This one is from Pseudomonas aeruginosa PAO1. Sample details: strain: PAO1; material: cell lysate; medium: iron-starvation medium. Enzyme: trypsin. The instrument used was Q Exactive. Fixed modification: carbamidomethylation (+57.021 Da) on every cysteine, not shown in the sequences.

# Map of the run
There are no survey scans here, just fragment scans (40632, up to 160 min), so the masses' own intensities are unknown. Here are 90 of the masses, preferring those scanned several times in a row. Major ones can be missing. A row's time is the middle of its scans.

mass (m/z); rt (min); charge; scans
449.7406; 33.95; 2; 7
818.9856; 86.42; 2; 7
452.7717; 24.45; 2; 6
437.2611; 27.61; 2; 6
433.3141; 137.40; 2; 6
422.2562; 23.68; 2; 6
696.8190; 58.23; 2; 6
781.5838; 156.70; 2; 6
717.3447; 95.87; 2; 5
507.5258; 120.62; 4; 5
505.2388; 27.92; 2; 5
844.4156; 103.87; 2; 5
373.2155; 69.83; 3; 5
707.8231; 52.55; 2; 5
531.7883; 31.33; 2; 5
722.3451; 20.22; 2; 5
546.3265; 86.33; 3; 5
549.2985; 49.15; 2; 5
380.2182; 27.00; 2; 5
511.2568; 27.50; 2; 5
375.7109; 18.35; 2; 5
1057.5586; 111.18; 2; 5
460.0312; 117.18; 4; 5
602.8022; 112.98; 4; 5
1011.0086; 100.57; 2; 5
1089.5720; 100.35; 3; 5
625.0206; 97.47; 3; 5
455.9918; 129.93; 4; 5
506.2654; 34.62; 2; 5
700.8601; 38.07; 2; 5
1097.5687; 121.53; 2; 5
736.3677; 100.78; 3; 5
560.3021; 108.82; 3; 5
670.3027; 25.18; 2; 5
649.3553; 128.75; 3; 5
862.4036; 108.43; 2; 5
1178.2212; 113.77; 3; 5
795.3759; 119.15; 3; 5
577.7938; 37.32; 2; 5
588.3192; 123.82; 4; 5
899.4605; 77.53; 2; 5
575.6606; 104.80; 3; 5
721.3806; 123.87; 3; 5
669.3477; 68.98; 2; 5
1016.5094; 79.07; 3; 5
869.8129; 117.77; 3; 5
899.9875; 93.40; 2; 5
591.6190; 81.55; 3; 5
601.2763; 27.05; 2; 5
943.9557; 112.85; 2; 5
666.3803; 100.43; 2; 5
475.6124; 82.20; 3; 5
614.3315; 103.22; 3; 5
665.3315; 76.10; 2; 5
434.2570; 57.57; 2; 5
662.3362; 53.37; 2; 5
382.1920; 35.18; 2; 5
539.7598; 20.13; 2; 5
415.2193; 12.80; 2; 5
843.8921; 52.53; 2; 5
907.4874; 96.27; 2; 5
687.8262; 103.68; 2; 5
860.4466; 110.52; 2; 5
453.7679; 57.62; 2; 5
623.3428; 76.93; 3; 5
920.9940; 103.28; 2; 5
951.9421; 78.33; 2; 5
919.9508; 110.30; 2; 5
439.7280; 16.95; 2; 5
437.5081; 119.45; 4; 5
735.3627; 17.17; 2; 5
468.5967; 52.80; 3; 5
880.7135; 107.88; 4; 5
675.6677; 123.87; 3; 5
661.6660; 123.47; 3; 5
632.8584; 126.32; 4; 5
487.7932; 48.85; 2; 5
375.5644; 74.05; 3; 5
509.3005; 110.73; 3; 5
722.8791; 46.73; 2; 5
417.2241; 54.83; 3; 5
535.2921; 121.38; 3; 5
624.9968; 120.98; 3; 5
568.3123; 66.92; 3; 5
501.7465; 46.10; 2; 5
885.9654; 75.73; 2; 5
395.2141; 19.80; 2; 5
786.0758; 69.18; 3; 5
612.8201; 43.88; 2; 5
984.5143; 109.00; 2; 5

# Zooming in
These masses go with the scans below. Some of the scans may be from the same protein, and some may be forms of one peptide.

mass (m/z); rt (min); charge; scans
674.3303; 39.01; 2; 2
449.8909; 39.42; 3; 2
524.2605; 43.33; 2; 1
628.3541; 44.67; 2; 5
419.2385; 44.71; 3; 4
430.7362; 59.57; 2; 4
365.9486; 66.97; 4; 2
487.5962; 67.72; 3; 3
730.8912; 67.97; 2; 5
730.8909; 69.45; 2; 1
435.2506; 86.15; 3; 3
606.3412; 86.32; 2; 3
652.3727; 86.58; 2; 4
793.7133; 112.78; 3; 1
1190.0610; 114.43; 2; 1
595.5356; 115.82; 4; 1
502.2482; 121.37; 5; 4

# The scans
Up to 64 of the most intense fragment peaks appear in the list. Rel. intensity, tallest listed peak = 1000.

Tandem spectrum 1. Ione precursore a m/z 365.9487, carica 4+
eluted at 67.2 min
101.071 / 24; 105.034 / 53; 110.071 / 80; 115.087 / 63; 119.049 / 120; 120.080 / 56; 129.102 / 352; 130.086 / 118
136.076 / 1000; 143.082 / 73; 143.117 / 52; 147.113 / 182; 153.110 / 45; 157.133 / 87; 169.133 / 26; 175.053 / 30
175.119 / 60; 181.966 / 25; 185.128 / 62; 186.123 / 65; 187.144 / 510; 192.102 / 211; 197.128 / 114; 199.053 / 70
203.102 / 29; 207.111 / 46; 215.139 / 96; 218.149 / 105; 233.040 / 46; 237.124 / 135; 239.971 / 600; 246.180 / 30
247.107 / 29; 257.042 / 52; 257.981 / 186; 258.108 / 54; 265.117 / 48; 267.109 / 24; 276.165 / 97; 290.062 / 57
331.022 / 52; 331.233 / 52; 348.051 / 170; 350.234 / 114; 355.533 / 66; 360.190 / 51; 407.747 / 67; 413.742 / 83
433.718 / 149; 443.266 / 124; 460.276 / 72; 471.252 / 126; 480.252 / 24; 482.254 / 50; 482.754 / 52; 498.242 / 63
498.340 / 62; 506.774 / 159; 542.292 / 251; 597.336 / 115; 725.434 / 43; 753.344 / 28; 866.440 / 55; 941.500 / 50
First choice: YTLAADTKHEIAK (99%)
From: Thioredoxin peroxidase (PA3529, Q9HY81)
Interpreted peaks: immonium Y at 136.076, y(1)-H2O+ at 129.102, y(10)++ at 542.292, y(1)+ at 147.113, y(9)++ at 506.774, a(2)+ at 237.124, y(8)++ at 471.252, y(1)-NH3+ at 130.086, y(5)+ at 597.336, y(2)+ at 218.149, y(7)+++ at 276.165, y(7)++ at 413.742, immonium H at 110.071, y(4)+ at 460.276, internal AAD at 258.108, y(3)+ at 331.233, b(3)-H2O+ at 360.190, y(8)+ at 941.500, b(2)+ at 265.117, y(6)+ at 725.434, b(2)-H2O+ at 247.107

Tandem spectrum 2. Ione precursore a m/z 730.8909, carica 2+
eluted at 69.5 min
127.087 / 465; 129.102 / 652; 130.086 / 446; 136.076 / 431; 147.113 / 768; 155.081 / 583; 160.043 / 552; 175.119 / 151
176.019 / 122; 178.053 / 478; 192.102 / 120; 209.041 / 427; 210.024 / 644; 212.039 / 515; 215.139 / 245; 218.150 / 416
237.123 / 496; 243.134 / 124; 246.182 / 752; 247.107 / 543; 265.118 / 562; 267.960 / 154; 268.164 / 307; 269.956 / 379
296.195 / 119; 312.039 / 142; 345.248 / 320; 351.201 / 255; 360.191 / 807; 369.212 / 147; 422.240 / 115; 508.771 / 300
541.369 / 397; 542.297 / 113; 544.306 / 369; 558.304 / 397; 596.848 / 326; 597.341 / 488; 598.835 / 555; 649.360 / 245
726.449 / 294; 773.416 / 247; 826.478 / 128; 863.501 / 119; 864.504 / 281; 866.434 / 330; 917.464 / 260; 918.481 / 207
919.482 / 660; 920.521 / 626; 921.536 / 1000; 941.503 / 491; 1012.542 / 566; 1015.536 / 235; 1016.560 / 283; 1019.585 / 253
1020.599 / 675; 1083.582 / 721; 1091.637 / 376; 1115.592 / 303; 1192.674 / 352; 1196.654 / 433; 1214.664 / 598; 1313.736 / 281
Same neutral mass as scan 1, in a different charge state, but 2 min later. The peaks in common include scan 1's b(2)+, y(1)+, y(2)+, y(5)+, y(8)+ and y(10)++.
First choice: YTLAADTKHEIAK (99%)
From: Thioredoxin peroxidase (PA3529, Q9HY81)
Interpreted peaks: b(3)-H2O+ at 360.191, y(1)+ at 147.113, y(10)+ at 1083.582, y(1)-H2O+ at 129.102, y(9)+ at 1012.542, b(2)+ at 265.118, y(11)++ at 598.835, b(2)-H2O+ at 247.107, a(2)+ at 237.123, y(8)+ at 941.503, y(5)+ at 597.341, y(1)-NH3+ at 130.086, y(11)+ at 1196.654, immonium Y at 136.076, y(2)+ at 218.150, y(12)++ at 649.360, y(7)+ at 826.478, y(10)++ at 542.297
Further peaks fit a co-eluting peptide: GPLTAVGHGQPVVVK [z=2] - b(2)+ at 155.081, y(2)+ at 246.182, b(3)+ at 268.164, y(3)+ at 345.248, b(4)+ at 369.212, y(5)+ at 541.369, y(7)+ at 726.449, b(10)+ at 918.481, b(11)+ at 1015.536

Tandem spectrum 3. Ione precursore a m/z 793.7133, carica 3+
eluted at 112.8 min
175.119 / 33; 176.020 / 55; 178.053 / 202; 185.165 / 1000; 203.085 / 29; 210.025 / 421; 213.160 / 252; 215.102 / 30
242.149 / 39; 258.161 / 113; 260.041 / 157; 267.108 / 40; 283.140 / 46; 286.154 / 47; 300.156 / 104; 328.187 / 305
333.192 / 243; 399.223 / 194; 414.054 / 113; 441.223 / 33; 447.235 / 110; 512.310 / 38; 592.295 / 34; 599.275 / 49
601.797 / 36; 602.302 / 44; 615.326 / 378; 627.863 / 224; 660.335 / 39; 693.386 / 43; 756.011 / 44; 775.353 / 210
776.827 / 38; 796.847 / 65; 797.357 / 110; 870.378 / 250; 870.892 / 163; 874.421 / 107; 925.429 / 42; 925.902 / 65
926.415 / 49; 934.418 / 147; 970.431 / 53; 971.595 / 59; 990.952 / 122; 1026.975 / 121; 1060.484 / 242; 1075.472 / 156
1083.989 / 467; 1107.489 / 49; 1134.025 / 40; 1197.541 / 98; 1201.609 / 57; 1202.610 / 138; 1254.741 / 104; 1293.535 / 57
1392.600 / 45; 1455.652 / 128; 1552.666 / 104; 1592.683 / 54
First choice: LVDALQFHEEHGEVCPANWK (99%)
From: Thioredoxin peroxidase (PA3529, Q9HY81)
Interpreted peaks: a(2)+ at 185.165, y(18)++ at 1083.989, y(5)+ at 615.326, b(3)+ at 328.187, b(2)+ at 213.160, y(14)++ at 870.378, y(2)+ at 333.192, y(9)+ at 1060.484, y(6)+ at 775.353, b(4)+ at 399.223, y(18)-NH3++ at 1075.472, y(15)++ at 934.418, y(12)+ at 1455.652, y(16)++ at 990.952, y(3)+ at 447.235, y(7)+ at 874.421, internal DAL at 300.156, y(10)+ at 1197.541, y(15)-NH3++ at 925.902, y(13)++ at 796.847, y(13)+ at 1592.683, y(10)++ at 599.275, internal PAN at 283.140, y(19)+++ at 756.011, internal HE at 267.108, internal LQ at 242.149, b(5)+ at 512.310, internal VD at 215.102

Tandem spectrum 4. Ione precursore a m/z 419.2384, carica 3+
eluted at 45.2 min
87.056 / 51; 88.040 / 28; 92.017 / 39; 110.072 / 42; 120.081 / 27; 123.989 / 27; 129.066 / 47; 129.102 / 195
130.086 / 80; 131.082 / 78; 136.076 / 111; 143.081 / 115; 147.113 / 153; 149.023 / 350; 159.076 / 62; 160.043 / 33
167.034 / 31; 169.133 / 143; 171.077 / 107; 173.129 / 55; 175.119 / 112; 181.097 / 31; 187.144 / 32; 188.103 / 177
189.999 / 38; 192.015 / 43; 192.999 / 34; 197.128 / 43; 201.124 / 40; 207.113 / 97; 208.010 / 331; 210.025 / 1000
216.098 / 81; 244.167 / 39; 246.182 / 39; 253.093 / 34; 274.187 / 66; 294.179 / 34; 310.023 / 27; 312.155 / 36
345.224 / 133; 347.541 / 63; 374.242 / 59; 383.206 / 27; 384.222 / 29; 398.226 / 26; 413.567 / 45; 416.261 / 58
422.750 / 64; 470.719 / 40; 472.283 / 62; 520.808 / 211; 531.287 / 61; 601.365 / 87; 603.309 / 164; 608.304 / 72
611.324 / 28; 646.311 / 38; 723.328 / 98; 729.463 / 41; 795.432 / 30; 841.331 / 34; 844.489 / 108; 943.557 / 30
First choice: NTPVDKGGIGAVK (99%)
From: Thioredoxin peroxidase (PA3529, Q9HY81)
Interpreted peaks: y(11)++ at 520.808, y(1)-H2O+ at 129.102, a(2)+ at 188.103, y(1)+ at 147.113, y(9)+ at 844.489, y(7)+ at 601.365, b(2)+ at 216.098, y(1)-NH3+ at 130.086, y(9)++ at 422.750, y(11)+++ at 347.541, y(10)++ at 472.283, y(4)+ at 374.242, a(1)+ at 87.056, precursor-NH3+++ at 413.567, y(8)+ at 729.463, y(5)++ at 244.167, y(2)+ at 246.182, internal PVD at 312.155, y(10)+ at 943.557, immonium D at 88.040

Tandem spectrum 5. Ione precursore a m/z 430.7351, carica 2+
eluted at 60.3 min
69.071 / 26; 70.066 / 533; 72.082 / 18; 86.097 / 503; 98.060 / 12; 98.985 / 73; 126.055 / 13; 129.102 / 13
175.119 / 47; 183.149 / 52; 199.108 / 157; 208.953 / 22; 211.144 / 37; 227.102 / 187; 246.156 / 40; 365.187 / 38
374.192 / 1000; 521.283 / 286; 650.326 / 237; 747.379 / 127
First choice: IPEFQAR (99%)
From: Thioredoxin peroxidase (PA3529, Q9HY81)
Interpreted peaks: y(6)++ at 374.192, immonium P at 70.066, immonium L/I at 86.097, y(4)+ at 521.283, y(5)+ at 650.326, internal PE at 227.102, internal PE-CO at 199.108, y(6)+ at 747.379, a(2)+ at 183.149, y(1)+ at 175.119, y(2)+ at 246.156, y(6)-H2O++ at 365.187, b(2)+ at 211.144

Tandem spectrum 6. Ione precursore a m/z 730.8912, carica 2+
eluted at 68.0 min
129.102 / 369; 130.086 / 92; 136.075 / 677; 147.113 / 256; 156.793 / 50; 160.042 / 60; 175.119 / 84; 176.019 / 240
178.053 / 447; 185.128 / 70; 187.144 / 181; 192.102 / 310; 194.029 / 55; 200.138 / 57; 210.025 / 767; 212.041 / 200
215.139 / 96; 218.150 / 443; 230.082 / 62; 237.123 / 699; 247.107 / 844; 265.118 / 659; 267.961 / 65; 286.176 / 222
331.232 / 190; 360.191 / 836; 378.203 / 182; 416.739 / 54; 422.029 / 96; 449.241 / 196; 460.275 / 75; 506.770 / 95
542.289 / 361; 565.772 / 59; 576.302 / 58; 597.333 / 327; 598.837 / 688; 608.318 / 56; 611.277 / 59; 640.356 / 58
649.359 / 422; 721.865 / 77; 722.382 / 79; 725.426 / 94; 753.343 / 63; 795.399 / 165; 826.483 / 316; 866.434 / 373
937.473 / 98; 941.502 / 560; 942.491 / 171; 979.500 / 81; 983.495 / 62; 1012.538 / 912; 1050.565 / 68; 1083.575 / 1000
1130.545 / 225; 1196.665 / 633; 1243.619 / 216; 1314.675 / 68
The same precursor as scan 2. Recurring here: scan 2's y(7)+, y(8)+, y(9)+, y(10)+, y(10)++, y(11)+, y(11)++ and y(12)++.
First choice: YTLAADTKHEIAK (99%)
From: Thioredoxin peroxidase (PA3529, Q9HY81)
Interpreted peaks: y(10)+ at 1083.575, y(9)+ at 1012.538, b(2)-H2O+ at 247.107, b(3)-H2O+ at 360.191, a(2)+ at 237.123, y(11)++ at 598.837, immonium Y at 136.075, b(2)+ at 265.118, y(11)+ at 1196.665, y(8)+ at 941.502, y(2)+ at 218.150, y(12)++ at 649.359, y(1)-H2O+ at 129.102, y(10)++ at 542.289, y(5)+ at 597.333, y(7)+ at 826.483, y(1)+ at 147.113, b(10)+ at 1130.545, internal TLA at 286.176, b(11)+ at 1243.619, b(4)+ at 449.241, y(3)+ at 331.232, b(3)+ at 378.203, internal TL-CO at 187.144, internal TL at 215.139, y(9)++ at 506.770, y(6)+ at 725.426, y(1)-NH3+ at 130.086, precursor-NH3++ at 722.382, y(4)+ at 460.275, internal LA at 185.128, b(12)+ at 1314.675, b(9)-H2O+ at 983.495, b(10)++ at 565.772, y(12)-H2O++ at 640.356, y(2)-H2O+ at 200.138

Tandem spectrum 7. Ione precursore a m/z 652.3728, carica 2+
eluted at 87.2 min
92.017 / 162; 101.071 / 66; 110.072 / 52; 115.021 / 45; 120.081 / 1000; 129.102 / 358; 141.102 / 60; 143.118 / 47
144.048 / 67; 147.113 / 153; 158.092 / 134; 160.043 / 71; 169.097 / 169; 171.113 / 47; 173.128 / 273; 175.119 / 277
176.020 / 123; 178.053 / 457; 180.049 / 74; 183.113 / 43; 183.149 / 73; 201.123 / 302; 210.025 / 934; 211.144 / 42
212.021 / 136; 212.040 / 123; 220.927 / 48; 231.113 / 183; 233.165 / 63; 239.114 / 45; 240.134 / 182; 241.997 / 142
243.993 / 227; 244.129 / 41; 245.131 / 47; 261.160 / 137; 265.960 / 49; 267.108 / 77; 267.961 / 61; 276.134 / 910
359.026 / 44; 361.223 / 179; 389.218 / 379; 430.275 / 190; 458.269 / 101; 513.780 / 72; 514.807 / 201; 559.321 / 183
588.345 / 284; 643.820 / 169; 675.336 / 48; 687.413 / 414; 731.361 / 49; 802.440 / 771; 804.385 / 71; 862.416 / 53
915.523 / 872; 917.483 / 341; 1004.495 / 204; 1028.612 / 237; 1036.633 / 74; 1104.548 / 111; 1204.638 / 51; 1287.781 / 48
First choice: GAFLIDKEGVVR (99%)
From: Thioredoxin peroxidase (PA3529, Q9HY81)
Interpreted peaks: immonium F at 120.081, b(3)+ at 276.134, y(8)+ at 915.523, y(7)+ at 802.440, y(6)+ at 687.413, b(4)+ at 389.218, y(10)++ at 588.345, y(1)+ at 175.119, y(9)+ at 1028.612, y(9)++ at 514.807, y(4)+ at 430.275, y(5)+ at 559.321, a(4)+ at 361.223, internal FL at 261.160, y(1)-NH3+ at 158.092, y(8)++ at 458.269, a(2)+ at 101.071, internal FL-CO at 233.165, internal DK at 244.129

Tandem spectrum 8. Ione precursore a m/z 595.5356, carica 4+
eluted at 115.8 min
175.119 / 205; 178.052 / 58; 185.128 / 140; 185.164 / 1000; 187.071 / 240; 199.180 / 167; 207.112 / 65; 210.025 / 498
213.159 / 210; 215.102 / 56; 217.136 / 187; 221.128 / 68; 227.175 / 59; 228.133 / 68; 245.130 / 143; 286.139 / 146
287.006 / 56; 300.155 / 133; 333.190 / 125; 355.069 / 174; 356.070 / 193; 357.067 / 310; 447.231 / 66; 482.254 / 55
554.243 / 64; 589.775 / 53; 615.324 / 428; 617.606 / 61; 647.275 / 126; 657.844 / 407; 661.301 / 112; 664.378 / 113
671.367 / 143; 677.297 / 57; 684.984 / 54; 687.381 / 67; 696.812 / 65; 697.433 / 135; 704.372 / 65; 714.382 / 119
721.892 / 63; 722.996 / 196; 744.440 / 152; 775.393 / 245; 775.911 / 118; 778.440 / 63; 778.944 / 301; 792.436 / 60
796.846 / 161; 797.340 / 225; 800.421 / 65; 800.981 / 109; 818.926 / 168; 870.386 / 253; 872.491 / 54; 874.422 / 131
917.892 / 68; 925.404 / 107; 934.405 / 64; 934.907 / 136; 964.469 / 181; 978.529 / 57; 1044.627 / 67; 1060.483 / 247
Same neutral mass as scan 3, in a different charge state, but 3 min later. Recurring here: that scan's y(2)+, y(3)+, y(5)+, y(7)+, y(9)+, y(13)++, y(14)++ and y(15)++.
First choice: LVDALQFHEEHGEVCPANWK (90%)
From: Thioredoxin peroxidase (PA3529, Q9HY81)
Interpreted peaks: a(2)+ at 185.164, y(5)+ at 615.324, y(14)++ at 870.386, y(9)+ at 1060.483, b(2)+ at 213.159, y(18)+++ at 722.996, y(13)++ at 796.846, internal VDA at 286.139, y(15)++ 13C at 934.907, internal DAL at 300.155, y(7)+ at 874.422, y(2)+ at 333.190, y(15)-H2O++ at 925.404, y(3)+ at 447.231, y(15)++ at 934.405

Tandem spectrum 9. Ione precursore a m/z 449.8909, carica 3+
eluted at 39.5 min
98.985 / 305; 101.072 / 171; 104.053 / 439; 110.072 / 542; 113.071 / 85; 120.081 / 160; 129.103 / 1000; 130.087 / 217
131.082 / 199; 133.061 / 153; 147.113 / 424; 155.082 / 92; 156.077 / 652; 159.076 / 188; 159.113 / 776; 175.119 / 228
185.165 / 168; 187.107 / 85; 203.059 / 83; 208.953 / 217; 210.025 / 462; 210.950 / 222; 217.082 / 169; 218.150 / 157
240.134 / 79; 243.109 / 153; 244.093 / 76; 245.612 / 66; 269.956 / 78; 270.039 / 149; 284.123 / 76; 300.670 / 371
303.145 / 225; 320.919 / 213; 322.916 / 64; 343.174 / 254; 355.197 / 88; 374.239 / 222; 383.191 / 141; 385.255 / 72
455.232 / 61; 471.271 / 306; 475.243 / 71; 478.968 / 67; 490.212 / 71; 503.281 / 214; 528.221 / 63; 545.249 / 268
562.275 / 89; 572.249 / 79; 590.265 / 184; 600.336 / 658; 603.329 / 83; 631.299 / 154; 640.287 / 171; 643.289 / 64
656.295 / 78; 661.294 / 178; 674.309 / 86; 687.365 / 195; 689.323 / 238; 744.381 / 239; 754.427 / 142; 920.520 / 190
First choice: GDKGMTASPEGVAK (99%)
From: Thioredoxin peroxidase (PA3529, Q9HY81)
Interpreted peaks: y(1)-H2O+ at 129.103, y(3)++ at 159.113, y(6)+ at 600.336, immonium M at 104.053, y(1)+ at 147.113, y(6)++ at 300.670, y(4)+ at 374.239, y(1)-NH3+ at 130.087, y(5)+ at 503.281, y(7)+ at 687.365, b(6)+ at 590.265, b(7)+ at 661.294, y(2)+ at 218.150, internal PEGV at 383.191, b(6)-H2O+ at 572.249, b(3)-NH3+ at 284.123, b(7)-H2O+ at 643.289

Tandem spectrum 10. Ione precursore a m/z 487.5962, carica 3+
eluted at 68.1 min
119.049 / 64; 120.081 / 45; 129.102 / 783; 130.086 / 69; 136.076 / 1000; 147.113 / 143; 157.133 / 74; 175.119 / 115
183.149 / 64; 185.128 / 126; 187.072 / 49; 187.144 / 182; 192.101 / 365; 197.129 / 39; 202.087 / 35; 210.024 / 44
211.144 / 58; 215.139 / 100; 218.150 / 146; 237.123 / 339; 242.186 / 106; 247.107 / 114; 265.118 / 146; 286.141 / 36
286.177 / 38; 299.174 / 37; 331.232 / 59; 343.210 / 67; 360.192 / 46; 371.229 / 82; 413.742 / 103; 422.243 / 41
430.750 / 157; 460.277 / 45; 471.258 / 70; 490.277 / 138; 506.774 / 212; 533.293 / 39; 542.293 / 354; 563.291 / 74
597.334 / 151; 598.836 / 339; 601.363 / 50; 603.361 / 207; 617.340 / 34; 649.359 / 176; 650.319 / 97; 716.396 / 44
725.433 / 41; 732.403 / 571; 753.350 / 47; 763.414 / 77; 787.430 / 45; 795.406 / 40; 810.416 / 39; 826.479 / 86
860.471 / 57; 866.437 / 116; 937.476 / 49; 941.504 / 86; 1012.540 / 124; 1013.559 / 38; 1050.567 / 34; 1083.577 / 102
The same neutral mass as scan 2, at another charge. Shared peaks include that scan's y(5)+, y(7)+, y(8)+, y(9)+, y(10)+, y(10)++, y(11)++ and y(12)++.
First choice: YTLAADTKHEIAK (99%)
From: Thioredoxin peroxidase (PA3529, Q9HY81)
Interpreted peaks: immonium Y at 136.076, y(1)-H2O+ at 129.102, y(10)++ at 542.293, a(2)+ at 237.123, y(11)++ at 598.836, y(9)++ at 506.774, internal TL-CO at 187.144, y(12)++ at 649.359, y(5)+ at 597.334, b(2)+ at 265.118, y(2)+ at 218.150, y(1)+ at 147.113, internal LA at 185.128, y(9)+ at 1012.540, b(2)-H2O+ at 247.107, y(7)++ at 413.742, y(10)+ at 1083.577, internal TL at 215.139, y(8)+ at 941.504, y(7)+ at 826.479, internal LA-CO at 157.133, y(8)++ at 471.258, y(1)-NH3+ at 130.086, y(3)+ at 331.232, internal AD at 187.072, b(3)-H2O+ at 360.192, y(4)+ at 460.277, y(6)+ at 725.433, y(10)-H2O++ at 533.293, internal TL-H2O at 197.129, internal TLA at 286.177, y(5)++ at 299.174

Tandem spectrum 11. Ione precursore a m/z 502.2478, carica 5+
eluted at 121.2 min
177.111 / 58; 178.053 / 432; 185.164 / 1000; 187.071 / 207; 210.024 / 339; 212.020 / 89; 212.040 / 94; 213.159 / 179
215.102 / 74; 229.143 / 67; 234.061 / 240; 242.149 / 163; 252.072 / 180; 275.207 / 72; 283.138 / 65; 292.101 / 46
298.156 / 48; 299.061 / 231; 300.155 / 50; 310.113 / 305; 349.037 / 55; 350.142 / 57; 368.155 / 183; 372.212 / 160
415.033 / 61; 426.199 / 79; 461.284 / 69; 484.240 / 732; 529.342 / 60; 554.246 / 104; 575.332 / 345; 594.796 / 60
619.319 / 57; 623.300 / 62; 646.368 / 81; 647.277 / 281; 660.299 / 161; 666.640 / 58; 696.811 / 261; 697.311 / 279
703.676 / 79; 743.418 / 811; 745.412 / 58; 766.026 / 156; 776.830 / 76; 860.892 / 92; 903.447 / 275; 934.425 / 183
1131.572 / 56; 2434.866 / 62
Against scan 3, this peptide measures about 128.08 Da heavier. Shared peaks include scan 3's b(2)+. Shifted by that mass, divided by the ion's charge: that scan's y(2)+ to 461.284 (y(3)+ here), y(3)+ to 575.332 (y(4)+ here), y(5)+ to 743.418 (y(6)+ here), y(6)+ to 903.447 (y(7)+ here), y(13)++ to 860.892 (y(14)++ here).
First choice: LVDALQFHEEHGEVCPANWKK (99%)
From: Thioredoxin peroxidase (PA3529, Q9HY81)
Interpreted peaks: a(2)+ at 185.164, y(6)+ at 743.418, y(4)+ at 575.332, y(7)+ at 903.447, y(15)++ at 934.425, b(2)+ at 213.159, y(6)++ at 372.212, y(14)++ at 860.892, y(5)+ at 646.368, y(17)+++ at 703.676, y(2)+ at 275.207, y(3)+ at 461.284, internal PAN at 283.138, y(15)+++ at 623.300, y(10)++ at 594.796, y(9)+ at 1131.572, internal DAL at 300.155

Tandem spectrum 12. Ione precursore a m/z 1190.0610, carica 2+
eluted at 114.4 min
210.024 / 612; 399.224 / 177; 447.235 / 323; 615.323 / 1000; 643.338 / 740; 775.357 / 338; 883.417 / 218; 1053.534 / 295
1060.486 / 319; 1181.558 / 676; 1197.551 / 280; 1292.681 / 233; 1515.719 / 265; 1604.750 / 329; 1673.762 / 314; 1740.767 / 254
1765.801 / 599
The same neutral mass as scan 8, in a different charge state. Recurring here: that scan's y(3)+, y(5)+ and y(9)+.
First choice: LVDALQFHEEHGEVCPANWK (90%)
From: Thioredoxin peroxidase (PA3529, Q9HY81)
Interpreted peaks: y(5)+ at 615.323, precursor-NH3++ at 1181.558, y(6)+ at 775.357, b(14)+ at 1604.750, y(3)+ at 447.235, y(9)+ at 1060.486, b(9)+ at 1053.534, y(10)+ at 1197.551, b(4)+ at 399.224

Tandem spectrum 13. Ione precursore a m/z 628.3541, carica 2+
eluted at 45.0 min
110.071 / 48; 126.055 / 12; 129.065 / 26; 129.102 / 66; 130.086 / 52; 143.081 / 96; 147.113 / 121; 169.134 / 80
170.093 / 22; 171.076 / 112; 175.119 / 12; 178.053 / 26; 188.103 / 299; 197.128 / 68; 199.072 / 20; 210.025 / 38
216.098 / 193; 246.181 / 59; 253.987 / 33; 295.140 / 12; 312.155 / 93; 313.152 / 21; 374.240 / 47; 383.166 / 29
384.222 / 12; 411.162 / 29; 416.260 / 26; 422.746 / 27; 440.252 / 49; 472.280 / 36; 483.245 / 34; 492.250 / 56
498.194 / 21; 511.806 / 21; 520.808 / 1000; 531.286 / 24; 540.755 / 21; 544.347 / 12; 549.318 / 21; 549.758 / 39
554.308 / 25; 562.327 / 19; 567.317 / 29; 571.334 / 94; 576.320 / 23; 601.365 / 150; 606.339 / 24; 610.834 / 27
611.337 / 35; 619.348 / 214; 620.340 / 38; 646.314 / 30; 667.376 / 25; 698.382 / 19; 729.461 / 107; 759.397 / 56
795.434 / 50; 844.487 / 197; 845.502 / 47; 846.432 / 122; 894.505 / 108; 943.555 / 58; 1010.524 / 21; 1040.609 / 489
Same neutral mass as scan 4, at another charge and at about the same time. The peaks in common include that scan's y(4)+, y(7)+, y(8)+, y(9)+, y(9)++, y(10)+, y(10)++ and y(11)++.
First choice: NTPVDKGGIGAVK (99%)
From: Thioredoxin peroxidase (PA3529, Q9HY81)
Interpreted peaks: y(11)++ at 520.808, y(11)+ at 1040.609, a(2)+ at 188.103, precursor-H2O++ at 619.348, y(9)+ at 844.487, b(2)+ at 216.098, y(7)+ at 601.365, y(1)+ at 147.113, y(8)+ at 729.461, y(12)++ at 571.334, internal PVD at 312.155, internal PV-CO at 169.134, internal PV at 197.128, y(1)-H2O+ at 129.102, y(2)+ at 246.181, y(10)+ at 943.555, y(1)-NH3+ at 130.086, internal PVDK at 440.252, y(4)+ at 374.240, y(10)++ at 472.280, y(9)++ at 422.746, internal GA at 129.065, b(3)+ at 313.152, y(11)-H2O++ at 511.806, b(11)+ at 1010.524, b(2)-NH3+ at 199.072, y(12)-H2O++ at 562.327, b(3)-H2O+ at 295.140, y(6)+ at 544.347
Further peaks fit a co-eluting peptide: SADHSLDDAAVR [z=2] - y(1)+ at 175.119, b(4)+ at 411.162, y(4)+ at 416.260, b(5)+ at 498.194, y(5)+ at 531.286, y(6)+ at 646.314, y(7)+ at 759.397, y(8)+ at 846.432

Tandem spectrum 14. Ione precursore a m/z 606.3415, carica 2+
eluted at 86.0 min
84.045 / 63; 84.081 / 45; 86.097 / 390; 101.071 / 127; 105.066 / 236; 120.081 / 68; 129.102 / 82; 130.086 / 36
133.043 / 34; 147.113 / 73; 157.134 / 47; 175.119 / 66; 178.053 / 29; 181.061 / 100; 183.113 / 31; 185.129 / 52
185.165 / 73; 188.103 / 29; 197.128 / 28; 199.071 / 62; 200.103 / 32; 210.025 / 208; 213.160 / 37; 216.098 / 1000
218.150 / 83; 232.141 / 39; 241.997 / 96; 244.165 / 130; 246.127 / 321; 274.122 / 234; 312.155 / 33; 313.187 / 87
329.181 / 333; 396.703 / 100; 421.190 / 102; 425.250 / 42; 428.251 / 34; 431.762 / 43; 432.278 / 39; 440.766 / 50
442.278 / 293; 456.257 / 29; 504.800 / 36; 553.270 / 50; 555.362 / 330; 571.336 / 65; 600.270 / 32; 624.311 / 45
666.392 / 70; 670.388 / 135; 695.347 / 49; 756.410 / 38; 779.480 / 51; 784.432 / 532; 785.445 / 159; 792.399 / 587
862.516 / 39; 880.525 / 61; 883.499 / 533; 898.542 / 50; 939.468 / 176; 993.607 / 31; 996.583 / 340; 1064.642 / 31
First choice: SQIVNDLPLGR (99%)
From: Thioredoxin peroxidase (PA3529, Q9HY81)
Interpreted peaks: b(2)+ at 216.098, y(8)+ at 883.499, y(7)+ at 784.432, immonium L/I at 86.097, y(9)+ at 996.583, b(3)+ at 329.181, y(5)+ at 555.362, y(4)+ at 442.278, y(6)+ at 670.388, immonium Q at 101.071, internal IV-CO at 185.165, y(1)+ at 175.119, immonium Q-NH3 at 84.045, b(2)-NH3+ at 199.071, y(4)-NH3+ at 425.250, y(2)+ at 232.141, internal IV at 213.160, b(4)+ at 428.251, b(3)-NH3+ at 312.155, a(2)+ at 188.103
Further peaks fit a co-eluting peptide: CLFPAAGYGTR [z=2] - b(2)+ at 274.122, b(3)+ at 421.190, y(5)+ at 553.270, y(6)+ at 624.311, y(7)+ at 695.347, y(8)+ at 792.399, y(9)+ at 939.468

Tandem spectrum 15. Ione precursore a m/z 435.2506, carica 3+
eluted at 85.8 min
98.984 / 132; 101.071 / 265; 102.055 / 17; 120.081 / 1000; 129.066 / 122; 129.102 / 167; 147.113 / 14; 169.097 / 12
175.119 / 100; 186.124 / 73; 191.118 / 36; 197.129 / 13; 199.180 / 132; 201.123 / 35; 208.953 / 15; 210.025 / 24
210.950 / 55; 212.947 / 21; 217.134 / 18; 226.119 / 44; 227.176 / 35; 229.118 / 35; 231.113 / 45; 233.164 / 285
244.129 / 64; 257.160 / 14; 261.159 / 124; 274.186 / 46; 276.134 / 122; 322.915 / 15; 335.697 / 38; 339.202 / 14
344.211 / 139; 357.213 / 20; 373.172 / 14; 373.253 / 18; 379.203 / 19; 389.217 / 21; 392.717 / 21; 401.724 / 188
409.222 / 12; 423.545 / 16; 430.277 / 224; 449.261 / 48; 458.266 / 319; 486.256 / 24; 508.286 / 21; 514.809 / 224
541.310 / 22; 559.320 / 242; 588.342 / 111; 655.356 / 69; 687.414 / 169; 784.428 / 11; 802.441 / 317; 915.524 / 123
Same neutral mass as scan 7, at another charge. Recurring here: that scan's y(4)+, y(5)+, y(6)+, y(7)+, y(8)+, y(8)++, y(9)++ and y(10)++.
First choice: GAFLIDKEGVVR (99%)
From: Thioredoxin peroxidase (PA3529, Q9HY81)
Interpreted peaks: immonium F at 120.081, y(8)++ at 458.266, y(7)+ at 802.441, internal FL-CO at 233.164, a(2)+ at 101.071, y(5)+ at 559.320, y(4)+ at 430.277, y(9)++ at 514.809, y(7)++ at 401.724, y(6)+ at 687.414, y(6)++ at 344.211, internal LI-CO at 199.180, internal FL at 261.159, y(8)+ at 915.524, b(2)+ at 129.066, b(3)+ at 276.134, y(10)++ at 588.342, y(1)+ at 175.119, internal DK at 244.129, y(8)-H2O++ at 449.261, y(2)+ at 274.186, y(6)-NH3++ at 335.697, internal ID at 229.118, internal LI at 227.176, internal ID-CO at 201.123, internal IDKE at 486.256, y(5)-H2O+ at 541.310, b(4)+ at 389.217, y(7)-H2O++ at 392.717, internal IDK at 357.213, y(3)+ at 373.253, immonium E at 102.055, y(2)-NH3+ at 257.160, internal DKE at 373.172, y(7)-H2O+ at 784.428

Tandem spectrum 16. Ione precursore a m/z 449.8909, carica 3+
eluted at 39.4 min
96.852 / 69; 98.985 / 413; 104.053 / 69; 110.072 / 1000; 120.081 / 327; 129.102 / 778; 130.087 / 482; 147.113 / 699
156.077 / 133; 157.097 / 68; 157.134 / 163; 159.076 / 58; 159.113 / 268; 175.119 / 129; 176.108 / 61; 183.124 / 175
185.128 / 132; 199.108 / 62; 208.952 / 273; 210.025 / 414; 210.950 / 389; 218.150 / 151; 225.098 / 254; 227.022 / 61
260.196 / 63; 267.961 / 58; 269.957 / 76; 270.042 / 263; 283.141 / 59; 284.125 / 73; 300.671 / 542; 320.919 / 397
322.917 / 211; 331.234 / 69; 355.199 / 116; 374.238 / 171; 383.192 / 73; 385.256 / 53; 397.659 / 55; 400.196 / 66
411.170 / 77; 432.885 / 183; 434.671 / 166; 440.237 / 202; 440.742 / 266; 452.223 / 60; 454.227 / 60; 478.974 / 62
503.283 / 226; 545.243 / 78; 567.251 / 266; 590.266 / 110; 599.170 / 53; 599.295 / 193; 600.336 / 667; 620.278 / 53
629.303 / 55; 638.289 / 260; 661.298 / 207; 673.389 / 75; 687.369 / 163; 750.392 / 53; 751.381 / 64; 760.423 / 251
The same precursor as scan 9 and at about the same time. The peaks in common include scan 9's y(1)+, y(2)+, y(3)++, y(4)+, y(5)+, y(6)+, y(6)++ and y(7)+.
First choice: GDKGMTASPEGVAK (99%)
From: Thioredoxin peroxidase (PA3529, Q9HY81)
Interpreted peaks: y(1)-H2O+ at 129.102, y(1)+ at 147.113, y(6)+ at 600.336, y(6)++ at 300.671, y(1)-NH3+ at 130.087, y(3)++ at 159.113, y(5)+ at 503.283, b(7)+ at 661.298, y(4)+ at 374.238, y(7)+ at 687.369, y(2)+ at 218.150, b(6)+ at 590.266, internal PEGV at 383.192, b(3)-NH3+ at 284.125, immonium M at 104.053, internal PEGVA at 454.227, b(3)-H2O+ at 283.141

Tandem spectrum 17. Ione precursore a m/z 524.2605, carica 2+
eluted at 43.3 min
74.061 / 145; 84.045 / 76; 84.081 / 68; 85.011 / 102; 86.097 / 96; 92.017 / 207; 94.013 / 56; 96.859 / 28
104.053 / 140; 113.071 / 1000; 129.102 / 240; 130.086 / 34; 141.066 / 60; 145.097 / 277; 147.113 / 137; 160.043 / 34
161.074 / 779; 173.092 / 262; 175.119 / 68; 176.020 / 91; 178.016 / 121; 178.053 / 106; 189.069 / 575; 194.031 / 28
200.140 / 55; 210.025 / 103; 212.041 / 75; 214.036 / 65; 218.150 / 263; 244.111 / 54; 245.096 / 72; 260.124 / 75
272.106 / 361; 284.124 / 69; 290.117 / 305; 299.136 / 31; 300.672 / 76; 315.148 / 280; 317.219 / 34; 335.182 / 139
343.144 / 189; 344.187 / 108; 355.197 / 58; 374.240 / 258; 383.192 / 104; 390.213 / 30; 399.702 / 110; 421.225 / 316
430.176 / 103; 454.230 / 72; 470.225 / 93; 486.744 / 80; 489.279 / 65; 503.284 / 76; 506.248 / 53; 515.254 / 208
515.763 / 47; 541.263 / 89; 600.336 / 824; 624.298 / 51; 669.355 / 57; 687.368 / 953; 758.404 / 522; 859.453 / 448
Relative to scan 9, this peptide measures about 300.14 Da lighter. Shared peaks include that scan's y(1)+, y(2)+, y(4)+, y(5)+, y(6)+, y(6)++ and y(7)+. Moved by the same mass: that scan's b(6)+ to 290.117 (b(3)+ here).
First choice: GMTASPEGVAK (99%)
From: Thioredoxin peroxidase (PA3529, Q9HY81)
Interpreted peaks: y(7)+ at 687.368, y(6)+ at 600.336, a(2)+ at 161.074, b(2)+ at 189.069, y(8)+ at 758.404, y(9)+ at 859.453, b(3)-H2O+ at 272.106, y(9)-H2O++ at 421.225, b(3)+ at 290.117, internal TA-CO at 145.097, y(2)+ at 218.150, internal TA at 173.092, y(4)+ at 374.240, y(1)-H2O+ at 129.102, precursor-H2O++ at 515.254, b(4)-H2O+ at 343.144, immonium T at 74.061, immonium M at 104.053, y(7)-H2O++ at 335.182, y(1)+ at 147.113, y(7)++ at 344.187, internal PEGV at 383.192, b(5)-H2O+ at 430.176, y(10)-H2O++ at 486.744, immonium E-H2O at 84.045, y(5)+ at 503.284, y(6)++ at 300.672, internal TAS at 260.124, internal PEGVA at 454.230, internal PEG at 284.124, immonium K-NH3 at 84.081, y(7)-H2O+ at 669.355, y(2)-H2O+ at 200.140, y(3)+ at 317.219, y(1)-NH3+ at 130.086

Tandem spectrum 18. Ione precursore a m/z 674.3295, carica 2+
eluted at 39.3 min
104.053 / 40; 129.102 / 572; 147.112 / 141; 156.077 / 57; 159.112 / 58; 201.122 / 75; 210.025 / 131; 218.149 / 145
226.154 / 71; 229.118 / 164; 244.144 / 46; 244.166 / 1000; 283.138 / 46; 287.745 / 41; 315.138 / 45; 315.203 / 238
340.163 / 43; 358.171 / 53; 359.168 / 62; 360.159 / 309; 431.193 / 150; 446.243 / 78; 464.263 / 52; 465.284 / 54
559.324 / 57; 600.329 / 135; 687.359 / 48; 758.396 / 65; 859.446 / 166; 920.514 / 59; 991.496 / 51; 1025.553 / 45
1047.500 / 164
The same neutral mass as scan 9, at another charge and at about the same time. The peaks in common include that scan's y(1)+, y(2)+, y(6)+ and y(7)+.
First choice: GDKGMTASPEGVAK (99%)
From: Thioredoxin peroxidase (PA3529, Q9HY81)
Interpreted peaks: y(1)-H2O+ at 129.102, y(9)+ at 859.446, y(11)+ at 1047.500, y(2)+ at 218.149, y(1)+ at 147.112, y(6)+ at 600.329, y(2)-NH3+ at 201.122, y(8)+ at 758.396, b(4)+ at 358.171, y(7)+ at 687.359, b(3)-H2O+ at 283.138, b(4)-H2O+ at 340.163, immonium M at 104.053

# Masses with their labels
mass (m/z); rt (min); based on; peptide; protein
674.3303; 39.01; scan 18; GDKGMTASPEGVAK; Thioredoxin peroxidase (Q9HY81)
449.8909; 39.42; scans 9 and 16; GDKGMTASPEGVAK; Thioredoxin peroxidase (Q9HY81)
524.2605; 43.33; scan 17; GMTASPEGVAK; Thioredoxin peroxidase (Q9HY81)
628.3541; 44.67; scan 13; NTPVDKGGIGAVK; Thioredoxin peroxidase (Q9HY81)
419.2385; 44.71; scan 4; NTPVDKGGIGAVK; Thioredoxin peroxidase (Q9HY81)
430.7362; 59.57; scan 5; IPEFQAR; Thioredoxin peroxidase (Q9HY81)
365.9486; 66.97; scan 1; YTLAADTKHEIAK; Thioredoxin peroxidase (Q9HY81)
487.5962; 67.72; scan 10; YTLAADTKHEIAK; Thioredoxin peroxidase (Q9HY81)
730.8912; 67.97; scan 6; YTLAADTKHEIAK; Thioredoxin peroxidase (Q9HY81)
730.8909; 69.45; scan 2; YTLAADTKHEIAK; Thioredoxin peroxidase (Q9HY81)
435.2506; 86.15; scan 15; GAFLIDKEGVVR; Thioredoxin peroxidase (Q9HY81)
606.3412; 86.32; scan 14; SQIVNDLPLGR; Thioredoxin peroxidase (Q9HY81)
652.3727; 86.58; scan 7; GAFLIDKEGVVR; Thioredoxin peroxidase (Q9HY81)
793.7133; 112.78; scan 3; LVDALQFHEEHGEVCPANWK; Thioredoxin peroxidase (Q9HY81)
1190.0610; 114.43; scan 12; LVDALQFHEEHGEVCPANWK; Thioredoxin peroxidase (Q9HY81)
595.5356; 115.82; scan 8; LVDALQFHEEHGEVCPANWK; Thioredoxin peroxidase (Q9HY81)
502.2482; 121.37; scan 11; LVDALQFHEEHGEVCPANWKK; Thioredoxin peroxidase (Q9HY81)

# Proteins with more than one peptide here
- Scans 1, 2, 3, 4, 5, 6, 7, 8, 9, 10, 11, 12, 13, 14, 15, 16, 17 and 18: 9 peptides of Thioredoxin peroxidase (PA3529, Q9HY81). These scans cover residues 62-68, 88-113, 127-149 and 157-191 of its 200 residues.